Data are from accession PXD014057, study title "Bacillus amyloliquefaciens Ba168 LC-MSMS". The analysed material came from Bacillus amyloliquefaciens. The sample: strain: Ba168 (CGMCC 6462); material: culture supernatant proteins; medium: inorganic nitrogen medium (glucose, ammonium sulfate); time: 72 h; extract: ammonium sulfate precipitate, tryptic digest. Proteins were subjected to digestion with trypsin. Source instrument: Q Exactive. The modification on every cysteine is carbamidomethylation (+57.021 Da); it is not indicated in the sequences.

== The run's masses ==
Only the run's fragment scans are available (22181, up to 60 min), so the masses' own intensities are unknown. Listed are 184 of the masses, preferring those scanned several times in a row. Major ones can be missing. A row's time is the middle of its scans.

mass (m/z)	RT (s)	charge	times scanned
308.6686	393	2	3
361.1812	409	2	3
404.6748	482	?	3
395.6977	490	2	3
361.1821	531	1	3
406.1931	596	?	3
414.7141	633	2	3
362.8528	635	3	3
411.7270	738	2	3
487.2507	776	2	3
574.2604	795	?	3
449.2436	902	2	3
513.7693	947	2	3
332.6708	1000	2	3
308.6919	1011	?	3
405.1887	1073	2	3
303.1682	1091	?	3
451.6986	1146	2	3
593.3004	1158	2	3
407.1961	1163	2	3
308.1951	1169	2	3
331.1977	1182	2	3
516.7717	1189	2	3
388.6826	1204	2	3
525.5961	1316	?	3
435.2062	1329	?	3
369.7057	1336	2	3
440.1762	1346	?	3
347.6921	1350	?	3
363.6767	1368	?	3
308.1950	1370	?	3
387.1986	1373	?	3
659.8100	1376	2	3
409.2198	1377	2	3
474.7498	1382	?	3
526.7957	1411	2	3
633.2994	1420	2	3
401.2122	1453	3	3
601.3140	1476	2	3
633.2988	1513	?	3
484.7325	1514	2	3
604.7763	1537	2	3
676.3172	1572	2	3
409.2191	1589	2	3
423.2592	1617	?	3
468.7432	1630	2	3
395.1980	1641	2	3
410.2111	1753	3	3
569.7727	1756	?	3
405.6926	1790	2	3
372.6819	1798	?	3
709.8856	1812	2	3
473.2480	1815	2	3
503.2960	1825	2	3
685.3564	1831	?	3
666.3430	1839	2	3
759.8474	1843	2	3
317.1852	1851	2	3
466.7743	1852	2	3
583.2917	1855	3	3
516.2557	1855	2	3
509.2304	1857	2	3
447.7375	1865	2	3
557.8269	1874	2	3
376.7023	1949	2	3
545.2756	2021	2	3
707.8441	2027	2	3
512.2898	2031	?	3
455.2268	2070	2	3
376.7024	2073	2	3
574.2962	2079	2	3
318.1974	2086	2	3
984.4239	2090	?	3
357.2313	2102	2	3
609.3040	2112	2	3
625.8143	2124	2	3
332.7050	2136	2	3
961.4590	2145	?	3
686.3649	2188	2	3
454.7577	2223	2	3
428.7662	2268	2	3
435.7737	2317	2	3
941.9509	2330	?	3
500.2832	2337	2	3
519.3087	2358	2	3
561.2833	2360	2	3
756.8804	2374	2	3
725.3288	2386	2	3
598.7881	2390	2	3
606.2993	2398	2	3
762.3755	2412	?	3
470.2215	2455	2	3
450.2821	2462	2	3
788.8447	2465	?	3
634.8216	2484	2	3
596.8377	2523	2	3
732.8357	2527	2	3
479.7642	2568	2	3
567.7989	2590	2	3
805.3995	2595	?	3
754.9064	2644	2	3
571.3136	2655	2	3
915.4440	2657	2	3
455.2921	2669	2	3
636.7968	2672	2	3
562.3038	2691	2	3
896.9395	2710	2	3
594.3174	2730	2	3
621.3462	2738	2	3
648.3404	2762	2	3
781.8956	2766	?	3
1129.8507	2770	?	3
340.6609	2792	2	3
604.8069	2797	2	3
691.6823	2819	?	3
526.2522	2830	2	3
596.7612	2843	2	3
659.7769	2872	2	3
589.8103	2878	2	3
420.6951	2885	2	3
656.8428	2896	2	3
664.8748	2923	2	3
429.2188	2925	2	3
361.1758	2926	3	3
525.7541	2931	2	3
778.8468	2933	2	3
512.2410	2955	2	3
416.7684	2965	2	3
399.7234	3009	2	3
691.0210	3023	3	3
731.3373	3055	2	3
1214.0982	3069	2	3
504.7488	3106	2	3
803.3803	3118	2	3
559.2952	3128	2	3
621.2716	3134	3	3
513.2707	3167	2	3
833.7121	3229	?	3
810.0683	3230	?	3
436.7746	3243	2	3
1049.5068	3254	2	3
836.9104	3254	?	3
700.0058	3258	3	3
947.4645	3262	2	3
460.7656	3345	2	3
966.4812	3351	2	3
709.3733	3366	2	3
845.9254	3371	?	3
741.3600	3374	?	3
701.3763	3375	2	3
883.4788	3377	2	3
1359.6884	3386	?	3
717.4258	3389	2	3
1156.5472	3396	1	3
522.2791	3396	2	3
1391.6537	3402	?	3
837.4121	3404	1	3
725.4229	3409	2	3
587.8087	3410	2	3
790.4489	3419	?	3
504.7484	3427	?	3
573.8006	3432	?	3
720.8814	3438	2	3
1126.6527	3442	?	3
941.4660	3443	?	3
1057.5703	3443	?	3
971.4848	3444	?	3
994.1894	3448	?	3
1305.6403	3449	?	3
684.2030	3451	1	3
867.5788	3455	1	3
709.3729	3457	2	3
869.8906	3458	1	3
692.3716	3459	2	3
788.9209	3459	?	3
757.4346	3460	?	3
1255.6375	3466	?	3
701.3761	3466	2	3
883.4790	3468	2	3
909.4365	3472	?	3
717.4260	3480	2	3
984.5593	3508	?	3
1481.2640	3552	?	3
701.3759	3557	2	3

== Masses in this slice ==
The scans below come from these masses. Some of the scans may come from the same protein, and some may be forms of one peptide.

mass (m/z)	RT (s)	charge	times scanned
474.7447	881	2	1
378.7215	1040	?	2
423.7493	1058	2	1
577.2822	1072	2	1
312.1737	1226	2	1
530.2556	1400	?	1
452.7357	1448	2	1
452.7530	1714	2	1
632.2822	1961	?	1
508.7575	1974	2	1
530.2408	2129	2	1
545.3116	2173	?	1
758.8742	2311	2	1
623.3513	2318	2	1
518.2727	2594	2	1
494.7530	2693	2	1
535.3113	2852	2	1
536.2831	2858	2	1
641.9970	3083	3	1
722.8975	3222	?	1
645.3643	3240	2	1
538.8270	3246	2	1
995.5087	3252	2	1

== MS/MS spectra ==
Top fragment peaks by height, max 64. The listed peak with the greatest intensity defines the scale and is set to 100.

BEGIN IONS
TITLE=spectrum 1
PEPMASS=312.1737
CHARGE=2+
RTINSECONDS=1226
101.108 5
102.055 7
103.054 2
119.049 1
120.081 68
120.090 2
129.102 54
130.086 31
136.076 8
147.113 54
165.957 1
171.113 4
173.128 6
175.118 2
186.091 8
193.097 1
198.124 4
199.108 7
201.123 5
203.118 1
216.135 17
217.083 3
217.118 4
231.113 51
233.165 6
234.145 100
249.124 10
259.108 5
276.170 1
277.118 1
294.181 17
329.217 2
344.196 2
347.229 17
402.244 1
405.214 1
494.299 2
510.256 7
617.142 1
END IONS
Best hit: none found

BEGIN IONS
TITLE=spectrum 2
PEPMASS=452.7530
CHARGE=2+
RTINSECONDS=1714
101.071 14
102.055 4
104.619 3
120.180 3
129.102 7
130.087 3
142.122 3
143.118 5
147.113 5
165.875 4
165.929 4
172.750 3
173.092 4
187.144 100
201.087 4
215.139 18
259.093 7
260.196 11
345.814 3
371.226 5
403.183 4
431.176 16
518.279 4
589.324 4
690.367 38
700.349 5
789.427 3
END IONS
Best hit: TLTAEEIK
Match confidence: very high
Source protein: GMP synthase [glutamine-hydrolyzing] (guaA, A0AAP7N434)
Interpreted peaks:
- imm. E, 102.055
- y1-H2O, 129.102
- y1-NH3, 130.087
- y1, 147.113
- internal-TA, 173.092
- a2, 187.144
- internal-AE, 201.087
- b2, 215.139
- internal-EE, 259.093
- y2, 260.196
- y3-H2O, 371.226
- internal-TAEE, 431.176
- y4, 518.279
- y5, 589.324
- y6, 690.367

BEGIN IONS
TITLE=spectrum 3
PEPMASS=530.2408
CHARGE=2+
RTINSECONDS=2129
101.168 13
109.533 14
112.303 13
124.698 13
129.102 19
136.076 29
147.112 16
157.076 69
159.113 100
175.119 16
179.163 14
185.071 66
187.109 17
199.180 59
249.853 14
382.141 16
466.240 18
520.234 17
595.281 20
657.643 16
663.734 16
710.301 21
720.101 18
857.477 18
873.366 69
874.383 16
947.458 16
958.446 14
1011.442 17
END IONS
Best hit: SVYDEGSFR
Match confidence: very high
Source protein: GMP synthase [glutamine-hydrolyzing] (guaA, A0AAP7N434)
Interpreted peaks:
- imm. Y, 136.076
- a2, 159.113
- y1, 175.119
- b2, 187.109
- y4, 466.240
- y5, 595.281
- y6, 710.301
- y7, 873.366

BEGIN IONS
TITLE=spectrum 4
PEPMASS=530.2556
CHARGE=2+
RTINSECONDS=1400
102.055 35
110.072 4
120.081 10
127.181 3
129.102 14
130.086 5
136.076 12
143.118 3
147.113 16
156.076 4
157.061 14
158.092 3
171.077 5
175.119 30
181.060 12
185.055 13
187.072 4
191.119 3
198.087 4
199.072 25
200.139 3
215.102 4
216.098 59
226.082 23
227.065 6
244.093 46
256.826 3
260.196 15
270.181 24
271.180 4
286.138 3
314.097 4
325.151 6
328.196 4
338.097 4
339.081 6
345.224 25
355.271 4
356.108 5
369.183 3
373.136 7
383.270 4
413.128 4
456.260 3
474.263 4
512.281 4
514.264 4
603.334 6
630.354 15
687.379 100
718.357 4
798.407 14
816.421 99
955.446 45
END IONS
Best hit: NEEGVGEGIR
Match confidence: very high
Source protein: Aldo/keto reductase (PV946_17400, A0A9Q3QJ53)
Interpreted peaks:
- imm. E, 102.055
- y1-NH3, 158.092
- y1, 175.119
- internal-EG, 187.072
- a2, 216.098
- b2-H2O, 226.082
- b2-NH3, 227.065
- b2, 244.093
- y2-NH3, 271.180
- internal-EGV, 286.138
- y3-NH3, 328.196
- y3, 345.224
- b3-NH3, 356.108
- b3, 373.136
- b4-NH3, 413.128
- y4-H2O, 456.260
- y4, 474.263
- y5-NH3, 514.264
- y6, 630.354
- y7, 687.379
- y8-H2O, 798.407
- y8, 816.421

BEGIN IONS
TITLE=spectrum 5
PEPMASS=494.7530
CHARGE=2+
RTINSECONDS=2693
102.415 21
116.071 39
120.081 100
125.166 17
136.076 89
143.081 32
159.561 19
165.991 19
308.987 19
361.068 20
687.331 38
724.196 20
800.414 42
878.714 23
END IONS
Best hit: STLYETFK
Match confidence: moderate
Source protein: Permease DsdX (BKP66_08710, A0AAP7N9E2), if the peptide is right
Interpreted peaks:
- imm. F, 120.081
- imm. Y, 136.076
- y5, 687.331
- y6, 800.414

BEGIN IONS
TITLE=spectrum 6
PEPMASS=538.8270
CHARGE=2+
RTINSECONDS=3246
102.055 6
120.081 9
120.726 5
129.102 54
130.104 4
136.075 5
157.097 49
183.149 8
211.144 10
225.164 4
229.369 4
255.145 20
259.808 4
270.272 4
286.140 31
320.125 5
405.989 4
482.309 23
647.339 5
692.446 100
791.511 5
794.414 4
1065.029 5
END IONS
Best hit: GVEVPLPLPR
Match confidence: high
Source protein: Aspartate--tRNA(Asp/Asn) ligase (aspS, A0AAP4DHT1)
Interpreted peaks:
- imm. E, 102.055
- a2, 129.102
- a2 M+1, 130.104
- b2, 157.097
- internal-PL-CO, 183.149
- internal-PL, 211.144
- y2-NH3, 255.145
- b3, 286.140
- y4, 482.309
- y6, 692.446
- y7, 791.511

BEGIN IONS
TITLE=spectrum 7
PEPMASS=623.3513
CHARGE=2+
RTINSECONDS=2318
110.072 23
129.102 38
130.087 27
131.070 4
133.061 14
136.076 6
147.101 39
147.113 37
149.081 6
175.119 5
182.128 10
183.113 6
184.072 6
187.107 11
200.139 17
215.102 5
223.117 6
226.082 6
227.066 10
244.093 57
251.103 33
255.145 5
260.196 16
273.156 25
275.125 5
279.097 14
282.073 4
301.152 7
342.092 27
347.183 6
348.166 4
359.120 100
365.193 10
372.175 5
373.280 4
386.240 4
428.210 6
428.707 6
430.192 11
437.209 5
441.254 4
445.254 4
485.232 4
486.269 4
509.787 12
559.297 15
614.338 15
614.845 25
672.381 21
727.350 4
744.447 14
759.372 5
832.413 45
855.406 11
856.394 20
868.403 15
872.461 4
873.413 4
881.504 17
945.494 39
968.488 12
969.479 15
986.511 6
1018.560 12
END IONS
Best hit: QVHHLEELLK
Match confidence: very high
Source protein: Aldo/keto reductase (PV946_17400, A0A9Q3QJ53)
Interpreted peaks:
- imm. H, 110.072
- y1-H2O, 129.102
- y1-NH3, 130.087
- y1, 147.113
- a2, 200.139
- y2, 260.196
- b3-H2O, 347.183
- b3-NH3, 348.166
- b3, 365.193
- internal-LEE, 372.175
- y3, 373.280
- b7-H2O++, 428.210
- b7-NH3++, 428.707
- b7++, 437.209
- y7++, 441.254
- b4-NH3, 485.232
- y8++, 509.787
- prec-H2O++, 614.338
- prec-NH3++, 614.845
- b6-NH3, 727.350
- y6, 744.447
- b7-H2O, 855.406
- b7-NH3, 856.394
- b7, 873.413
- y7, 881.504
- b8-H2O, 968.488
- b8-NH3, 969.479
- b8, 986.511
- y8, 1018.560

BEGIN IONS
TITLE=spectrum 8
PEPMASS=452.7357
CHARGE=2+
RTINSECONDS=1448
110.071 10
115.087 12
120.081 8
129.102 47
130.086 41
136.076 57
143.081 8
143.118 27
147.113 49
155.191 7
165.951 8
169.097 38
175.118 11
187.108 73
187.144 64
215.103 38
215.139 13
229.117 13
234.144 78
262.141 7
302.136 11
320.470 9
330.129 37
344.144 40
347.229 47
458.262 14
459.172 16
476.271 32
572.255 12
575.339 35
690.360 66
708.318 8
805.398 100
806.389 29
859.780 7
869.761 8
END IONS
Best hit: VDDVELSK
Match confidence: very high
Source protein: ATP-dependent Clp protease ATP-binding subunit ClpX (clpX, A0AAP3YBX1)
Interpreted peaks:
- y1-H2O, 129.102
- y1-NH3, 130.086
- y1, 147.113
- a2, 187.108
- b2, 215.103
- internal-VE, 229.117
- y2, 234.144
- a3, 302.136
- b3, 330.129
- internal-DVE, 344.144
- y3, 347.229
- y4-H2O, 458.262
- internal-DDVE, 459.172
- y4, 476.271
- y5, 575.339
- y6, 690.360
- y7, 805.398

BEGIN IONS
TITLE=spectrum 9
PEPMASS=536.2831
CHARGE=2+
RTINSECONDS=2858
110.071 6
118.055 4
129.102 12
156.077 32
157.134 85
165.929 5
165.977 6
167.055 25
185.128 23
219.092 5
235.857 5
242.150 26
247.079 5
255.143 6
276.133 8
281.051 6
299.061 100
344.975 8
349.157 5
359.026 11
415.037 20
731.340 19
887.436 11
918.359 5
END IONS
Best hit: AIGVSNFQVH
Match confidence: very high
Source protein: Aldo/keto reductase (PV946_17400, A0A9Q3QJ53)
Interpreted peaks:
- imm. H, 110.071
- y1, 156.077
- a2, 157.134
- b2, 185.128
- b3, 242.150
- y2, 255.143
- internal-FQ, 276.133
- y6, 731.340
- y8, 887.436

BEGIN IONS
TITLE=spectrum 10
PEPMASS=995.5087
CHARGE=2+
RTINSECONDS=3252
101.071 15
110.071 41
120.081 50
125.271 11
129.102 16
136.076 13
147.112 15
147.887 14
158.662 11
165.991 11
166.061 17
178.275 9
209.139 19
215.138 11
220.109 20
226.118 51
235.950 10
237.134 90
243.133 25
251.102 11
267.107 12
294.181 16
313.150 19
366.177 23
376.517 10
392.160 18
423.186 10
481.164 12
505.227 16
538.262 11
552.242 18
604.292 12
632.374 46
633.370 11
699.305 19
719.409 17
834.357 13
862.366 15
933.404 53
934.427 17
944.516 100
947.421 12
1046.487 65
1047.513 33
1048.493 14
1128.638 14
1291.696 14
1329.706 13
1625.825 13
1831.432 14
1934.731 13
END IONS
Best hit: VHEGEFYALPQSPQIFK
Match confidence: very high
Source protein: Aspartate--tRNA(Asp/Asn) ligase (aspS, A0AAP4DHT1)
Interpreted peaks:
- imm. Q, 101.071
- imm. H, 110.071
- imm. F, 120.081
- y1-H2O, 129.102
- imm. Y, 136.076
- y1, 147.112
- a2, 209.139
- internal-PQ, 226.118
- b2, 237.134
- internal-HE, 267.107
- y2, 294.181
- internal-PQS, 313.150
- b3, 366.177
- internal-PQSPQ, 538.262
- b5, 552.242
- y5, 632.374
- b6, 699.305
- y6, 719.409
- b7, 862.366
- b8, 933.404
- y8, 944.516
- b9, 1046.487
- y10, 1128.638
- y11, 1291.696

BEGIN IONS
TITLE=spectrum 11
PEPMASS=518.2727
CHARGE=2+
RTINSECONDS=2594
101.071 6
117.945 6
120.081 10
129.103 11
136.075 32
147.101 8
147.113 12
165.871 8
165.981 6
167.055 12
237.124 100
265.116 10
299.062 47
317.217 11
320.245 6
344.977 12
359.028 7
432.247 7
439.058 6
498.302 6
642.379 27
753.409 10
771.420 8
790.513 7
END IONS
Best hit: TYEPIDGLK
Match confidence: high
Source protein: Ribosome maturation factor RimP (rimP, A0AAP3YFY2)
Interpreted peaks:
- y1-H2O, 129.103
- imm. Y, 136.075
- y1, 147.113
- a2, 237.124
- b2, 265.116
- y3, 317.217
- y4, 432.247
- y6, 642.379
- y7-H2O, 753.409
- y7, 771.420

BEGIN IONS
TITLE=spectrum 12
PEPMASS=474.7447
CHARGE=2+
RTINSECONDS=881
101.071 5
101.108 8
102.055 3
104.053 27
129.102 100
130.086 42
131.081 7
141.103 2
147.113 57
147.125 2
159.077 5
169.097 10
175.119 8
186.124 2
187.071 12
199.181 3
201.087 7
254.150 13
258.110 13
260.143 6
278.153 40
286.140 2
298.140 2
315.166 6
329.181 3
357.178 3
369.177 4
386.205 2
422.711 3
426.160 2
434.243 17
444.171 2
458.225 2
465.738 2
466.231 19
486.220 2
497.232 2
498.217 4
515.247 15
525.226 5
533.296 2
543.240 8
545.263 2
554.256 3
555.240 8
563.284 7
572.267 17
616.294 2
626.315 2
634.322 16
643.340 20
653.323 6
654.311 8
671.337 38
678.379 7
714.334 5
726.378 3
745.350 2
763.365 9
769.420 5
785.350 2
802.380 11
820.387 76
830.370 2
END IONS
Best hit: KGEAEGVMK
Match confidence: very high
Source protein: GMP synthase [glutamine-hydrolyzing] (guaA, A0AAP7N434)
Interpreted peaks:
- a1, 101.108
- imm. E, 102.055
- imm. M, 104.053
- y1-H2O, 129.102
- y1-NH3, 130.086
- y1, 147.113
- internal-GE-CO, 159.077
- b2-NH3, 169.097
- b2, 186.124
- internal-GE, 187.071
- internal-EA, 201.087
- internal-GEA, 258.110
- y2-H2O, 260.143
- y2, 278.153
- internal-EGV, 286.140
- b3-NH3, 298.140
- b3, 315.166
- internal-AEGV, 357.178
- b4-NH3, 369.177
- b4, 386.205
- y4, 434.243
- prec-H2O++, 465.738
- prec-NH3++, 466.231
- b5-H2O, 497.232
- b5-NH3, 498.217
- b5, 515.247
- b6-H2O, 554.256
- b6-NH3, 555.240
- y5, 563.284
- b6, 572.267
- y6, 634.322
- a7, 643.340
- b7-H2O, 653.323
- b7-NH3, 654.311
- b7, 671.337
- y7-H2O, 745.350
- y7, 763.365
- b8-NH3, 785.350
- b8, 802.380
- y8, 820.387

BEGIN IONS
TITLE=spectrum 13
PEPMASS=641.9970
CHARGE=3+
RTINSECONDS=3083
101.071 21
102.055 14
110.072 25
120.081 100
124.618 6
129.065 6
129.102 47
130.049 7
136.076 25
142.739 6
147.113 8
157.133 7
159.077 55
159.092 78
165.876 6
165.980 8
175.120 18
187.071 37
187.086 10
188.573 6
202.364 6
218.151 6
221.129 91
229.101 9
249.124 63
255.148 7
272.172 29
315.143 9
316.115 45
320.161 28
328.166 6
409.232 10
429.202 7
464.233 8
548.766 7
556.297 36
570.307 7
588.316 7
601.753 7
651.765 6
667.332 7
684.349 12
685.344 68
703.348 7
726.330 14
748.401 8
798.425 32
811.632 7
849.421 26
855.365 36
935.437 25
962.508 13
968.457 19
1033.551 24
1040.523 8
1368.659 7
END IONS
Best hit: DAEIKPMVNQIEFHPR
Match confidence: very high
Source protein: Aldo/keto reductase (PV946_17400, A0A9Q3QJ53)
Interpreted peaks:
- imm. Q, 101.071
- imm. E, 102.055
- imm. H, 110.072
- imm. F, 120.081
- a2, 159.077
- y1, 175.120
- b2, 187.071
- internal-PM, 229.101
- y2-NH3, 255.148
- y2, 272.172
- b3, 316.115
- y3, 409.232
- b4, 429.202
- y4, 556.297
- y9++, 570.307
- y5-H2O, 667.332
- y11++, 684.349
- y5, 685.344
- y12++, 748.401
- y6, 798.425
- y8, 1040.523
- b12, 1368.659

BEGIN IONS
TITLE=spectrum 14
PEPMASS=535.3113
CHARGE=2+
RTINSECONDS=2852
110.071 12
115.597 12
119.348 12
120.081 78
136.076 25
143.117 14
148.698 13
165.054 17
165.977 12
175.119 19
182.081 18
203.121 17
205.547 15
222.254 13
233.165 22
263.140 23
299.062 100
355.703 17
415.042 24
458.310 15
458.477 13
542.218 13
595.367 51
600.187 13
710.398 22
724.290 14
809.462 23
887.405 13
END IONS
Best hit: IFVDHGLLR
Match confidence: very high
Source protein: GMP synthase [glutamine-hydrolyzing] (guaA, A0AAP7N434)
Interpreted peaks:
- imm. H, 110.071
- imm. F, 120.081
- y1, 175.119
- a2, 233.165
- y6++, 355.703
- y4, 458.310
- y5, 595.367
- y6, 710.398
- y7, 809.462

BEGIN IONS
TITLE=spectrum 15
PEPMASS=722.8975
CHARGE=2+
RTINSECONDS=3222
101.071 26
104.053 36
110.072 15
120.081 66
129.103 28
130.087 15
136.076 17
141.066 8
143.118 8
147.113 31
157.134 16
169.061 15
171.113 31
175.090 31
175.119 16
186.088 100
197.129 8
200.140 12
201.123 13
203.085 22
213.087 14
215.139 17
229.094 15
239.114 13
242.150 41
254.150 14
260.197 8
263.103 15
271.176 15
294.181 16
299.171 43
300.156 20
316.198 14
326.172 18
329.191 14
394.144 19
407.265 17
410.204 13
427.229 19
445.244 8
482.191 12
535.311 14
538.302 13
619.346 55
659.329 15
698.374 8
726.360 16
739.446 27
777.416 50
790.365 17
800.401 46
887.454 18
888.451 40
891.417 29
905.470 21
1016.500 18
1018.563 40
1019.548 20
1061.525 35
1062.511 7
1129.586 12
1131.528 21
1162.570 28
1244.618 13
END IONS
Best hit: ANIQIQGTPDLFK
Match confidence: high
Source protein: GMP synthase [glutamine-hydrolyzing] (guaA, A0AAP7N434)
Interpreted peaks:
- imm. Q, 101.071
- imm. F, 120.081
- y1-H2O, 129.103
- y1-NH3, 130.087
- y1, 147.113
- b2-NH3, 169.061
- b2, 186.088
- internal-PD, 213.087
- internal-IQ, 242.150
- a3, 271.176
- y2, 294.181
- b3, 299.171
- internal-PDL, 326.172
- y3, 407.265
- b4-NH3, 410.204
- b4, 427.229
- y5, 619.346
- y7, 777.416
- y8-H2O, 887.454
- y8-NH3, 888.451
- y8, 905.470
- y9, 1018.563
- y10-NH3, 1129.586
Probably mixed in: VALTGLTMAEHFR/2 at m/z 723.38, with b2 171.113, y1 175.119, y5 659.329, y6 790.365, y7 891.417, y9 1061.525, y10 1162.570

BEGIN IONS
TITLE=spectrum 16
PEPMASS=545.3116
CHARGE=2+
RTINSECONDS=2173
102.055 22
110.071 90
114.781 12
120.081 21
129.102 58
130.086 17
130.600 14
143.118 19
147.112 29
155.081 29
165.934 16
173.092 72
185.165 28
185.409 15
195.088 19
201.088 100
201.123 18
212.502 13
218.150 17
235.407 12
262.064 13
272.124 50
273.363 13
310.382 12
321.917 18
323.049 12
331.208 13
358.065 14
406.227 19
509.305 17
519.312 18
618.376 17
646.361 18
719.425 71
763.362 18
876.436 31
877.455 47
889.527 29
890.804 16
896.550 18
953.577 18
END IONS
Best hit: AEAVTVLSTAK
Match confidence: very high
Source protein: Aspartate--tRNA(Asp/Asn) ligase (aspS, A0AAP4DHT1)
Interpreted peaks:
- imm. E, 102.055
- y1-H2O, 129.102
- y1-NH3, 130.086
- y1, 147.112
- a2, 173.092
- b2, 201.088
- y2-NH3, 201.123
- y2, 218.150
- b3, 272.124
- y4, 406.227
- y5, 519.312
- y6, 618.376
- y7, 719.425
- y9, 889.527

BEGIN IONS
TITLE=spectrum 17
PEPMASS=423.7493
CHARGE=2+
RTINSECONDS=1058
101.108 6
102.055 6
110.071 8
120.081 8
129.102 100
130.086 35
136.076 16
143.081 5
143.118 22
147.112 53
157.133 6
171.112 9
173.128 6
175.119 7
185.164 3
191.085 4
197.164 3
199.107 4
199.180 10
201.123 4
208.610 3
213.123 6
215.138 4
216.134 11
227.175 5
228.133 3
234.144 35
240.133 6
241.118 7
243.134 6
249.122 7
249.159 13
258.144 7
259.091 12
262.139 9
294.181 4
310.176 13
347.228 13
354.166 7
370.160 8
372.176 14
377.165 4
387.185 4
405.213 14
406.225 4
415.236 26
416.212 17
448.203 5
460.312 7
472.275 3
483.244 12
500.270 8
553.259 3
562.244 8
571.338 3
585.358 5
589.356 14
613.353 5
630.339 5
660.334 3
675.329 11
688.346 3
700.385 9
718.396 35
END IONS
Best hit: KEELLSK
Match confidence: low
Other candidates: KEEILSK, low
Source protein: ATP-dependent Clp protease ATP-binding subunit ClpX (clpX, A0AAP3YBX1)
Interpreted peaks, assuming the first:
- a1, 101.108
- imm. E, 102.055
- y1-H2O, 129.102
- y1-NH3, 130.086
- y1, 147.112
- internal-LS-CO, 173.128
- internal-LL-CO, 199.180
- internal-LS, 201.123
- internal-EL-CO, 215.138
- y2-H2O, 216.134
- internal-LL, 227.175
- y2, 234.144
- b2-H2O, 240.133
- b2-NH3, 241.118
- internal-EL, 243.134
- b2, 258.144
- internal-EE, 259.091
- y3, 347.228
- internal-EEL-H2O, 354.166
- b3-NH3, 370.160
- internal-EEL, 372.176
- b3, 387.185
- prec-NH3++, 415.236
- y4, 460.312
- a4, 472.275
- b4-NH3, 483.244
- b4, 500.270
- y5-H2O, 571.338
- a5, 585.358
- y5, 589.356
- b5, 613.353
- b6, 700.385
- y6, 718.396

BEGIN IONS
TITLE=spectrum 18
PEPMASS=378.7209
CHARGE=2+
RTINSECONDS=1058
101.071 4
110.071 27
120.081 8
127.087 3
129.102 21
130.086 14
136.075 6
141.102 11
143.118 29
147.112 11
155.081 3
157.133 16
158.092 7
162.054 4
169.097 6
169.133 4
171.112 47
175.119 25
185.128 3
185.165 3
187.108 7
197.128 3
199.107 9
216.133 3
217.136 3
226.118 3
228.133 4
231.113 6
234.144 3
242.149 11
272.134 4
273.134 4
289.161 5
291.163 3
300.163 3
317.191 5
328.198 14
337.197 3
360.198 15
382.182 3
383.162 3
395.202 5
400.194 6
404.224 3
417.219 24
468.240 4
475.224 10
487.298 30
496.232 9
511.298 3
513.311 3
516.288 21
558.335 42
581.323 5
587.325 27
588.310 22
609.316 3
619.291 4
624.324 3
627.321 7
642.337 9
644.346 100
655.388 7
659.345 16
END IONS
Best hit: TPAGIAAR
Match confidence: very high
Source protein: Glycerate kinase (BKP66_19500, A0AAP7T9G1)
Interpreted peaks:
- y1-NH3, 158.092
- a2, 171.112
- y1, 175.119
- b2, 199.107
- internal-PAG, 226.118
- a3, 242.149
- y3-NH3, 300.163
- y3, 317.191
- y7++, 328.198
- y5, 487.298
- y6, 558.335
- y7, 655.388
Probably mixed in: LGAVQNR/2 at m/z 379.22, with y2 289.161, y3 417.219, y4 516.288, y5 587.325, y6 644.346

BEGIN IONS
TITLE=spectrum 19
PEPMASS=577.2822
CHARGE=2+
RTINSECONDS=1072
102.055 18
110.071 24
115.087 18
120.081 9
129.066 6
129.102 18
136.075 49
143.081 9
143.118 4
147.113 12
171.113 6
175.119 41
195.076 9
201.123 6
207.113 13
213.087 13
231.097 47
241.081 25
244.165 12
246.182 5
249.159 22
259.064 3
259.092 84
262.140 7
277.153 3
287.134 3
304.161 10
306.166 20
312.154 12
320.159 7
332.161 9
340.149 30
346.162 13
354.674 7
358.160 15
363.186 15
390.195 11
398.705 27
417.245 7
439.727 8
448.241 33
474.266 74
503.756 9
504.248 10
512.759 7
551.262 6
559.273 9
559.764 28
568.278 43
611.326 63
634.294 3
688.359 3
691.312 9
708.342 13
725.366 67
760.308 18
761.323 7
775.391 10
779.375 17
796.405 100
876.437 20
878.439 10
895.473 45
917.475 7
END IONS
Best hit: EEVANHGLER
Match confidence: very high
Source protein: GMP synthase [glutamine-hydrolyzing] (guaA, A0AAP7N434)
Interpreted peaks:
- a1, 102.055
- imm. H, 110.071
- internal-VA-CO, 143.118
- internal-VA, 171.113
- y1, 175.119
- a2, 231.097
- b2-H2O, 241.081
- b2, 259.092
- y2-NH3, 287.134
- y2, 304.161
- y5++, 306.166
- b3-H2O, 340.149
- y6-NH3++, 354.674
- b3, 358.160
- y6++, 363.186
- y7-NH3++, 390.195
- y7++, 398.705
- y3, 417.245
- y8-NH3++, 439.727
- y8++, 448.241
- y4, 474.266
- y9-H2O++, 503.756
- y9-NH3++, 504.248
- y9++, 512.759
- prec-H2O++, 568.278
- y5, 611.326
- y6-NH3, 708.342
- y6, 725.366
- y7-NH3, 779.375
- y7, 796.405
- y8-NH3, 878.439
- y8, 895.473

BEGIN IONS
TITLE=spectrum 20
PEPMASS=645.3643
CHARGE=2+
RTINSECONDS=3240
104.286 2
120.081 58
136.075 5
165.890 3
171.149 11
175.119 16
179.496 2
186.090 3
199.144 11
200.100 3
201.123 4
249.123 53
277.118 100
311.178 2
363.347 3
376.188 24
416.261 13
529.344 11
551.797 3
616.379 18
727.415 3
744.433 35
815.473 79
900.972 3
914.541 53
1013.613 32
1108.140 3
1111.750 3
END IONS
Best hit: FEVVAQSLGALR
Match confidence: very high
Source protein: Aspartate--tRNA(Asp/Asn) ligase (aspS, A0AAP4DHT1)
Interpreted peaks:
- imm. F, 120.081
- internal-VV-CO, 171.149
- y1, 175.119
- internal-VV, 199.144
- internal-SL, 201.123
- a2, 249.123
- b2, 277.118
- b3, 376.188
- y4, 416.261
- y5, 529.344
- y6, 616.379
- y7-NH3, 727.415
- y7, 744.433
- y8, 815.473
- y9, 914.541
- y10, 1013.613

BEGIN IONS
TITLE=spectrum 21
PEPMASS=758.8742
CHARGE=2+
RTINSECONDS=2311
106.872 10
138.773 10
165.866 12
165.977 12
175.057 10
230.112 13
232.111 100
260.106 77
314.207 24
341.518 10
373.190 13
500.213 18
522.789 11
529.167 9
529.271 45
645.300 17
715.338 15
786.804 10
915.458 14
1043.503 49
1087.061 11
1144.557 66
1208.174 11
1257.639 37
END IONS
Best hit: CVITGATVADGEAPR
Match confidence: high
Source protein: ATP-dependent Clp protease ATP-binding subunit ClpX (clpX, A0AAP3YBX1)
Interpreted peaks:
- internal-TGA, 230.112
- a2, 232.111
- b2, 260.106
- internal-VIT, 314.207
- b3, 373.190
- y5, 529.271
- y7, 715.338
- y9, 915.458
- y11, 1043.503
- y12, 1144.557
- y13, 1257.639

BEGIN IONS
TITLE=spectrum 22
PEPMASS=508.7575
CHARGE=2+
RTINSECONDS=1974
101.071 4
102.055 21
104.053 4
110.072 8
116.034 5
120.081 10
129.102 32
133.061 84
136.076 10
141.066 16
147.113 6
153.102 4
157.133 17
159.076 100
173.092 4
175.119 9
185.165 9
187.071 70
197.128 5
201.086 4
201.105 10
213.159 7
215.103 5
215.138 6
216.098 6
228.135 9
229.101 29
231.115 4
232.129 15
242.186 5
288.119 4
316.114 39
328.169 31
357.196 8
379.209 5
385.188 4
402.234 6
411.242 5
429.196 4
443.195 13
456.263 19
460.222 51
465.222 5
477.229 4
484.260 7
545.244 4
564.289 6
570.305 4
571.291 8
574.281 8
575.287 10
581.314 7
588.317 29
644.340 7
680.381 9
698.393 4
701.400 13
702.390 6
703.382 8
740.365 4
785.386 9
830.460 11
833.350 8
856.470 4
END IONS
Relative to scan 13, this peptide measures about 907.47 Da lighter. The peaks in common include scan 13's b2, b3 and b4.
Best hit: DAEIKPMVN
Match confidence: very high
Source protein: Aldo/keto reductase (PV946_17400, A0A9Q3QJ53)
Interpreted peaks:
- imm. E, 102.055
- imm. M, 104.053
- y1-NH3, 116.034
- y1, 133.061
- a2, 159.076
- internal-AE-CO, 173.092
- b2, 187.071
- internal-AE, 201.086
- internal-PM-CO, 201.105
- y2-NH3, 215.103
- internal-PM, 229.101
- internal-MV, 231.115
- y2, 232.129
- internal-IK, 242.186
- a3, 288.119
- b3, 316.114
- internal-PMV, 328.169
- internal-KPM, 357.196
- b4, 429.196
- y4-NH3, 443.195
- internal-KPMV, 456.263
- y4, 460.222
- y5-NH3, 571.291
- y5, 588.317
- y6, 701.400
- b7, 785.386

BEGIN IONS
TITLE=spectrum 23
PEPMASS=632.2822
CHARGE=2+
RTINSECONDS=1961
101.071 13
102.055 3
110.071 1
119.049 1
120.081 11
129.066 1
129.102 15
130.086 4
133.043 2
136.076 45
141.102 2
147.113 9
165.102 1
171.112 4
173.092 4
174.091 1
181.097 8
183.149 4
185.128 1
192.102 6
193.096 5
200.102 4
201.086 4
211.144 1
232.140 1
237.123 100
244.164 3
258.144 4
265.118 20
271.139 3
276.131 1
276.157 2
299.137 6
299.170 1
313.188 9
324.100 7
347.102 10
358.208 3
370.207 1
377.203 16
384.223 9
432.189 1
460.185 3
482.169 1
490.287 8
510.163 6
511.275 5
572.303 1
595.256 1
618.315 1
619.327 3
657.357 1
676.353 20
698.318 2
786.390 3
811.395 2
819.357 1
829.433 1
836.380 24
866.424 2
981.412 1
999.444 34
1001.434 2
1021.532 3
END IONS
Best hit: TYYCGEITEK
Match confidence: very high
Source protein: Aspartate--tRNA(Asp/Asn) ligase (aspS, A0AAP4DHT1)
Interpreted peaks:
- imm. E, 102.055
- y1-H2O, 129.102
- y1-NH3, 130.086
- imm. C(cam), 133.043
- imm. Y, 136.076
- y1, 147.113
- a2, 237.123
- y2-H2O, 258.144
- b2, 265.118
- y2, 276.157
- internal-YC, 324.100
- internal-CGE, 347.102
- y3, 377.203
- internal-CGEI, 460.185
- y4, 490.287
- internal-YCGE, 510.163
- y5, 619.327
- y6, 676.353
- y7-NH3, 819.357
- y7, 836.380
- y8, 999.444

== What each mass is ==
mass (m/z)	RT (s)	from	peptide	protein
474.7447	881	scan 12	KGEAEGVMK	guaA
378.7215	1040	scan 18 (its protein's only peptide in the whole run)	TPAGIAAR	Glycerate kinase (A0AAP7T9G1) (rests on one peptide)
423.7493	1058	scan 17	KEELLSK (I or L uncertain)	clpX
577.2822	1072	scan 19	EEVANHGLER	guaA
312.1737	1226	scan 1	unknown	-
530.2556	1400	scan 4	NEEGVGEGIR	Aldo/keto reductase (A0A9Q3QJ53)
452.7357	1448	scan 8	VDDVELSK	clpX
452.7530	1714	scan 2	TLTAEEIK	guaA
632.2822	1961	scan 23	TYYCGEITEK	aspS
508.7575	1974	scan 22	DAEIKPMVN	Aldo/keto reductase (A0A9Q3QJ53)
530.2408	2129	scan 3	SVYDEGSFR	guaA
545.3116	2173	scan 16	AEAVTVLSTAK	aspS
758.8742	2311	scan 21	CVITGATVADGEAPR	clpX
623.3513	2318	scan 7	QVHHLEELLK	Aldo/keto reductase (A0A9Q3QJ53)
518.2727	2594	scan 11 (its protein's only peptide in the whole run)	TYEPIDGLK	rimP (rests on one peptide)
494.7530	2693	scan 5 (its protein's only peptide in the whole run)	STLYETFK (uncertain)	Permease DsdX (A0AAP7N9E2), if the peptide is right (rests on one peptide)
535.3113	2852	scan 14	IFVDHGLLR	guaA
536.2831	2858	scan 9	AIGVSNFQVH	Aldo/keto reductase (A0A9Q3QJ53)
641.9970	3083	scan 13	DAEIKPMVNQIEFHPR	Aldo/keto reductase (A0A9Q3QJ53)
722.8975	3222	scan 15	ANIQIQGTPDLFK	guaA
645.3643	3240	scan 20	FEVVAQSLGALR	aspS
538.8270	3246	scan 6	GVEVPLPLPR	aspS
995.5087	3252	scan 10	VHEGEFYALPQSPQIFK	aspS

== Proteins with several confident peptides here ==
- Scans 2, 3, 12, 14, 15 and 19: 6 peptides of GMP synthase [glutamine-hydrolyzing] (guaA, A0AAP7N434). These scans cover residues 39-46, 61-69, 110-122, 249-266 and 421-430 of its 513 residues.
- Scans 4, 7, 9, 13 and 22: 5 peptides of Aldo/keto reductase (PV946_17400, A0A9Q3QJ53). These scans cover residues 56-65 and 137-169 of its 276 residues.
- Scans 6, 10, 16, 20 and 23: 5 peptides of Aspartate--tRNA(Asp/Asn) ligase (aspS, A0AAP4DHT1). These scans cover residues 5-14, 99-109, 188-204, 267-276 and 401-412 of its 592 residues.
- Scans 8, 17 and 21: 3 peptides of ATP-dependent Clp protease ATP-binding subunit ClpX (clpX, A0AAP3YBX1). These scans cover residues 102-109, 277-283 and 390-404 of its 420 residues.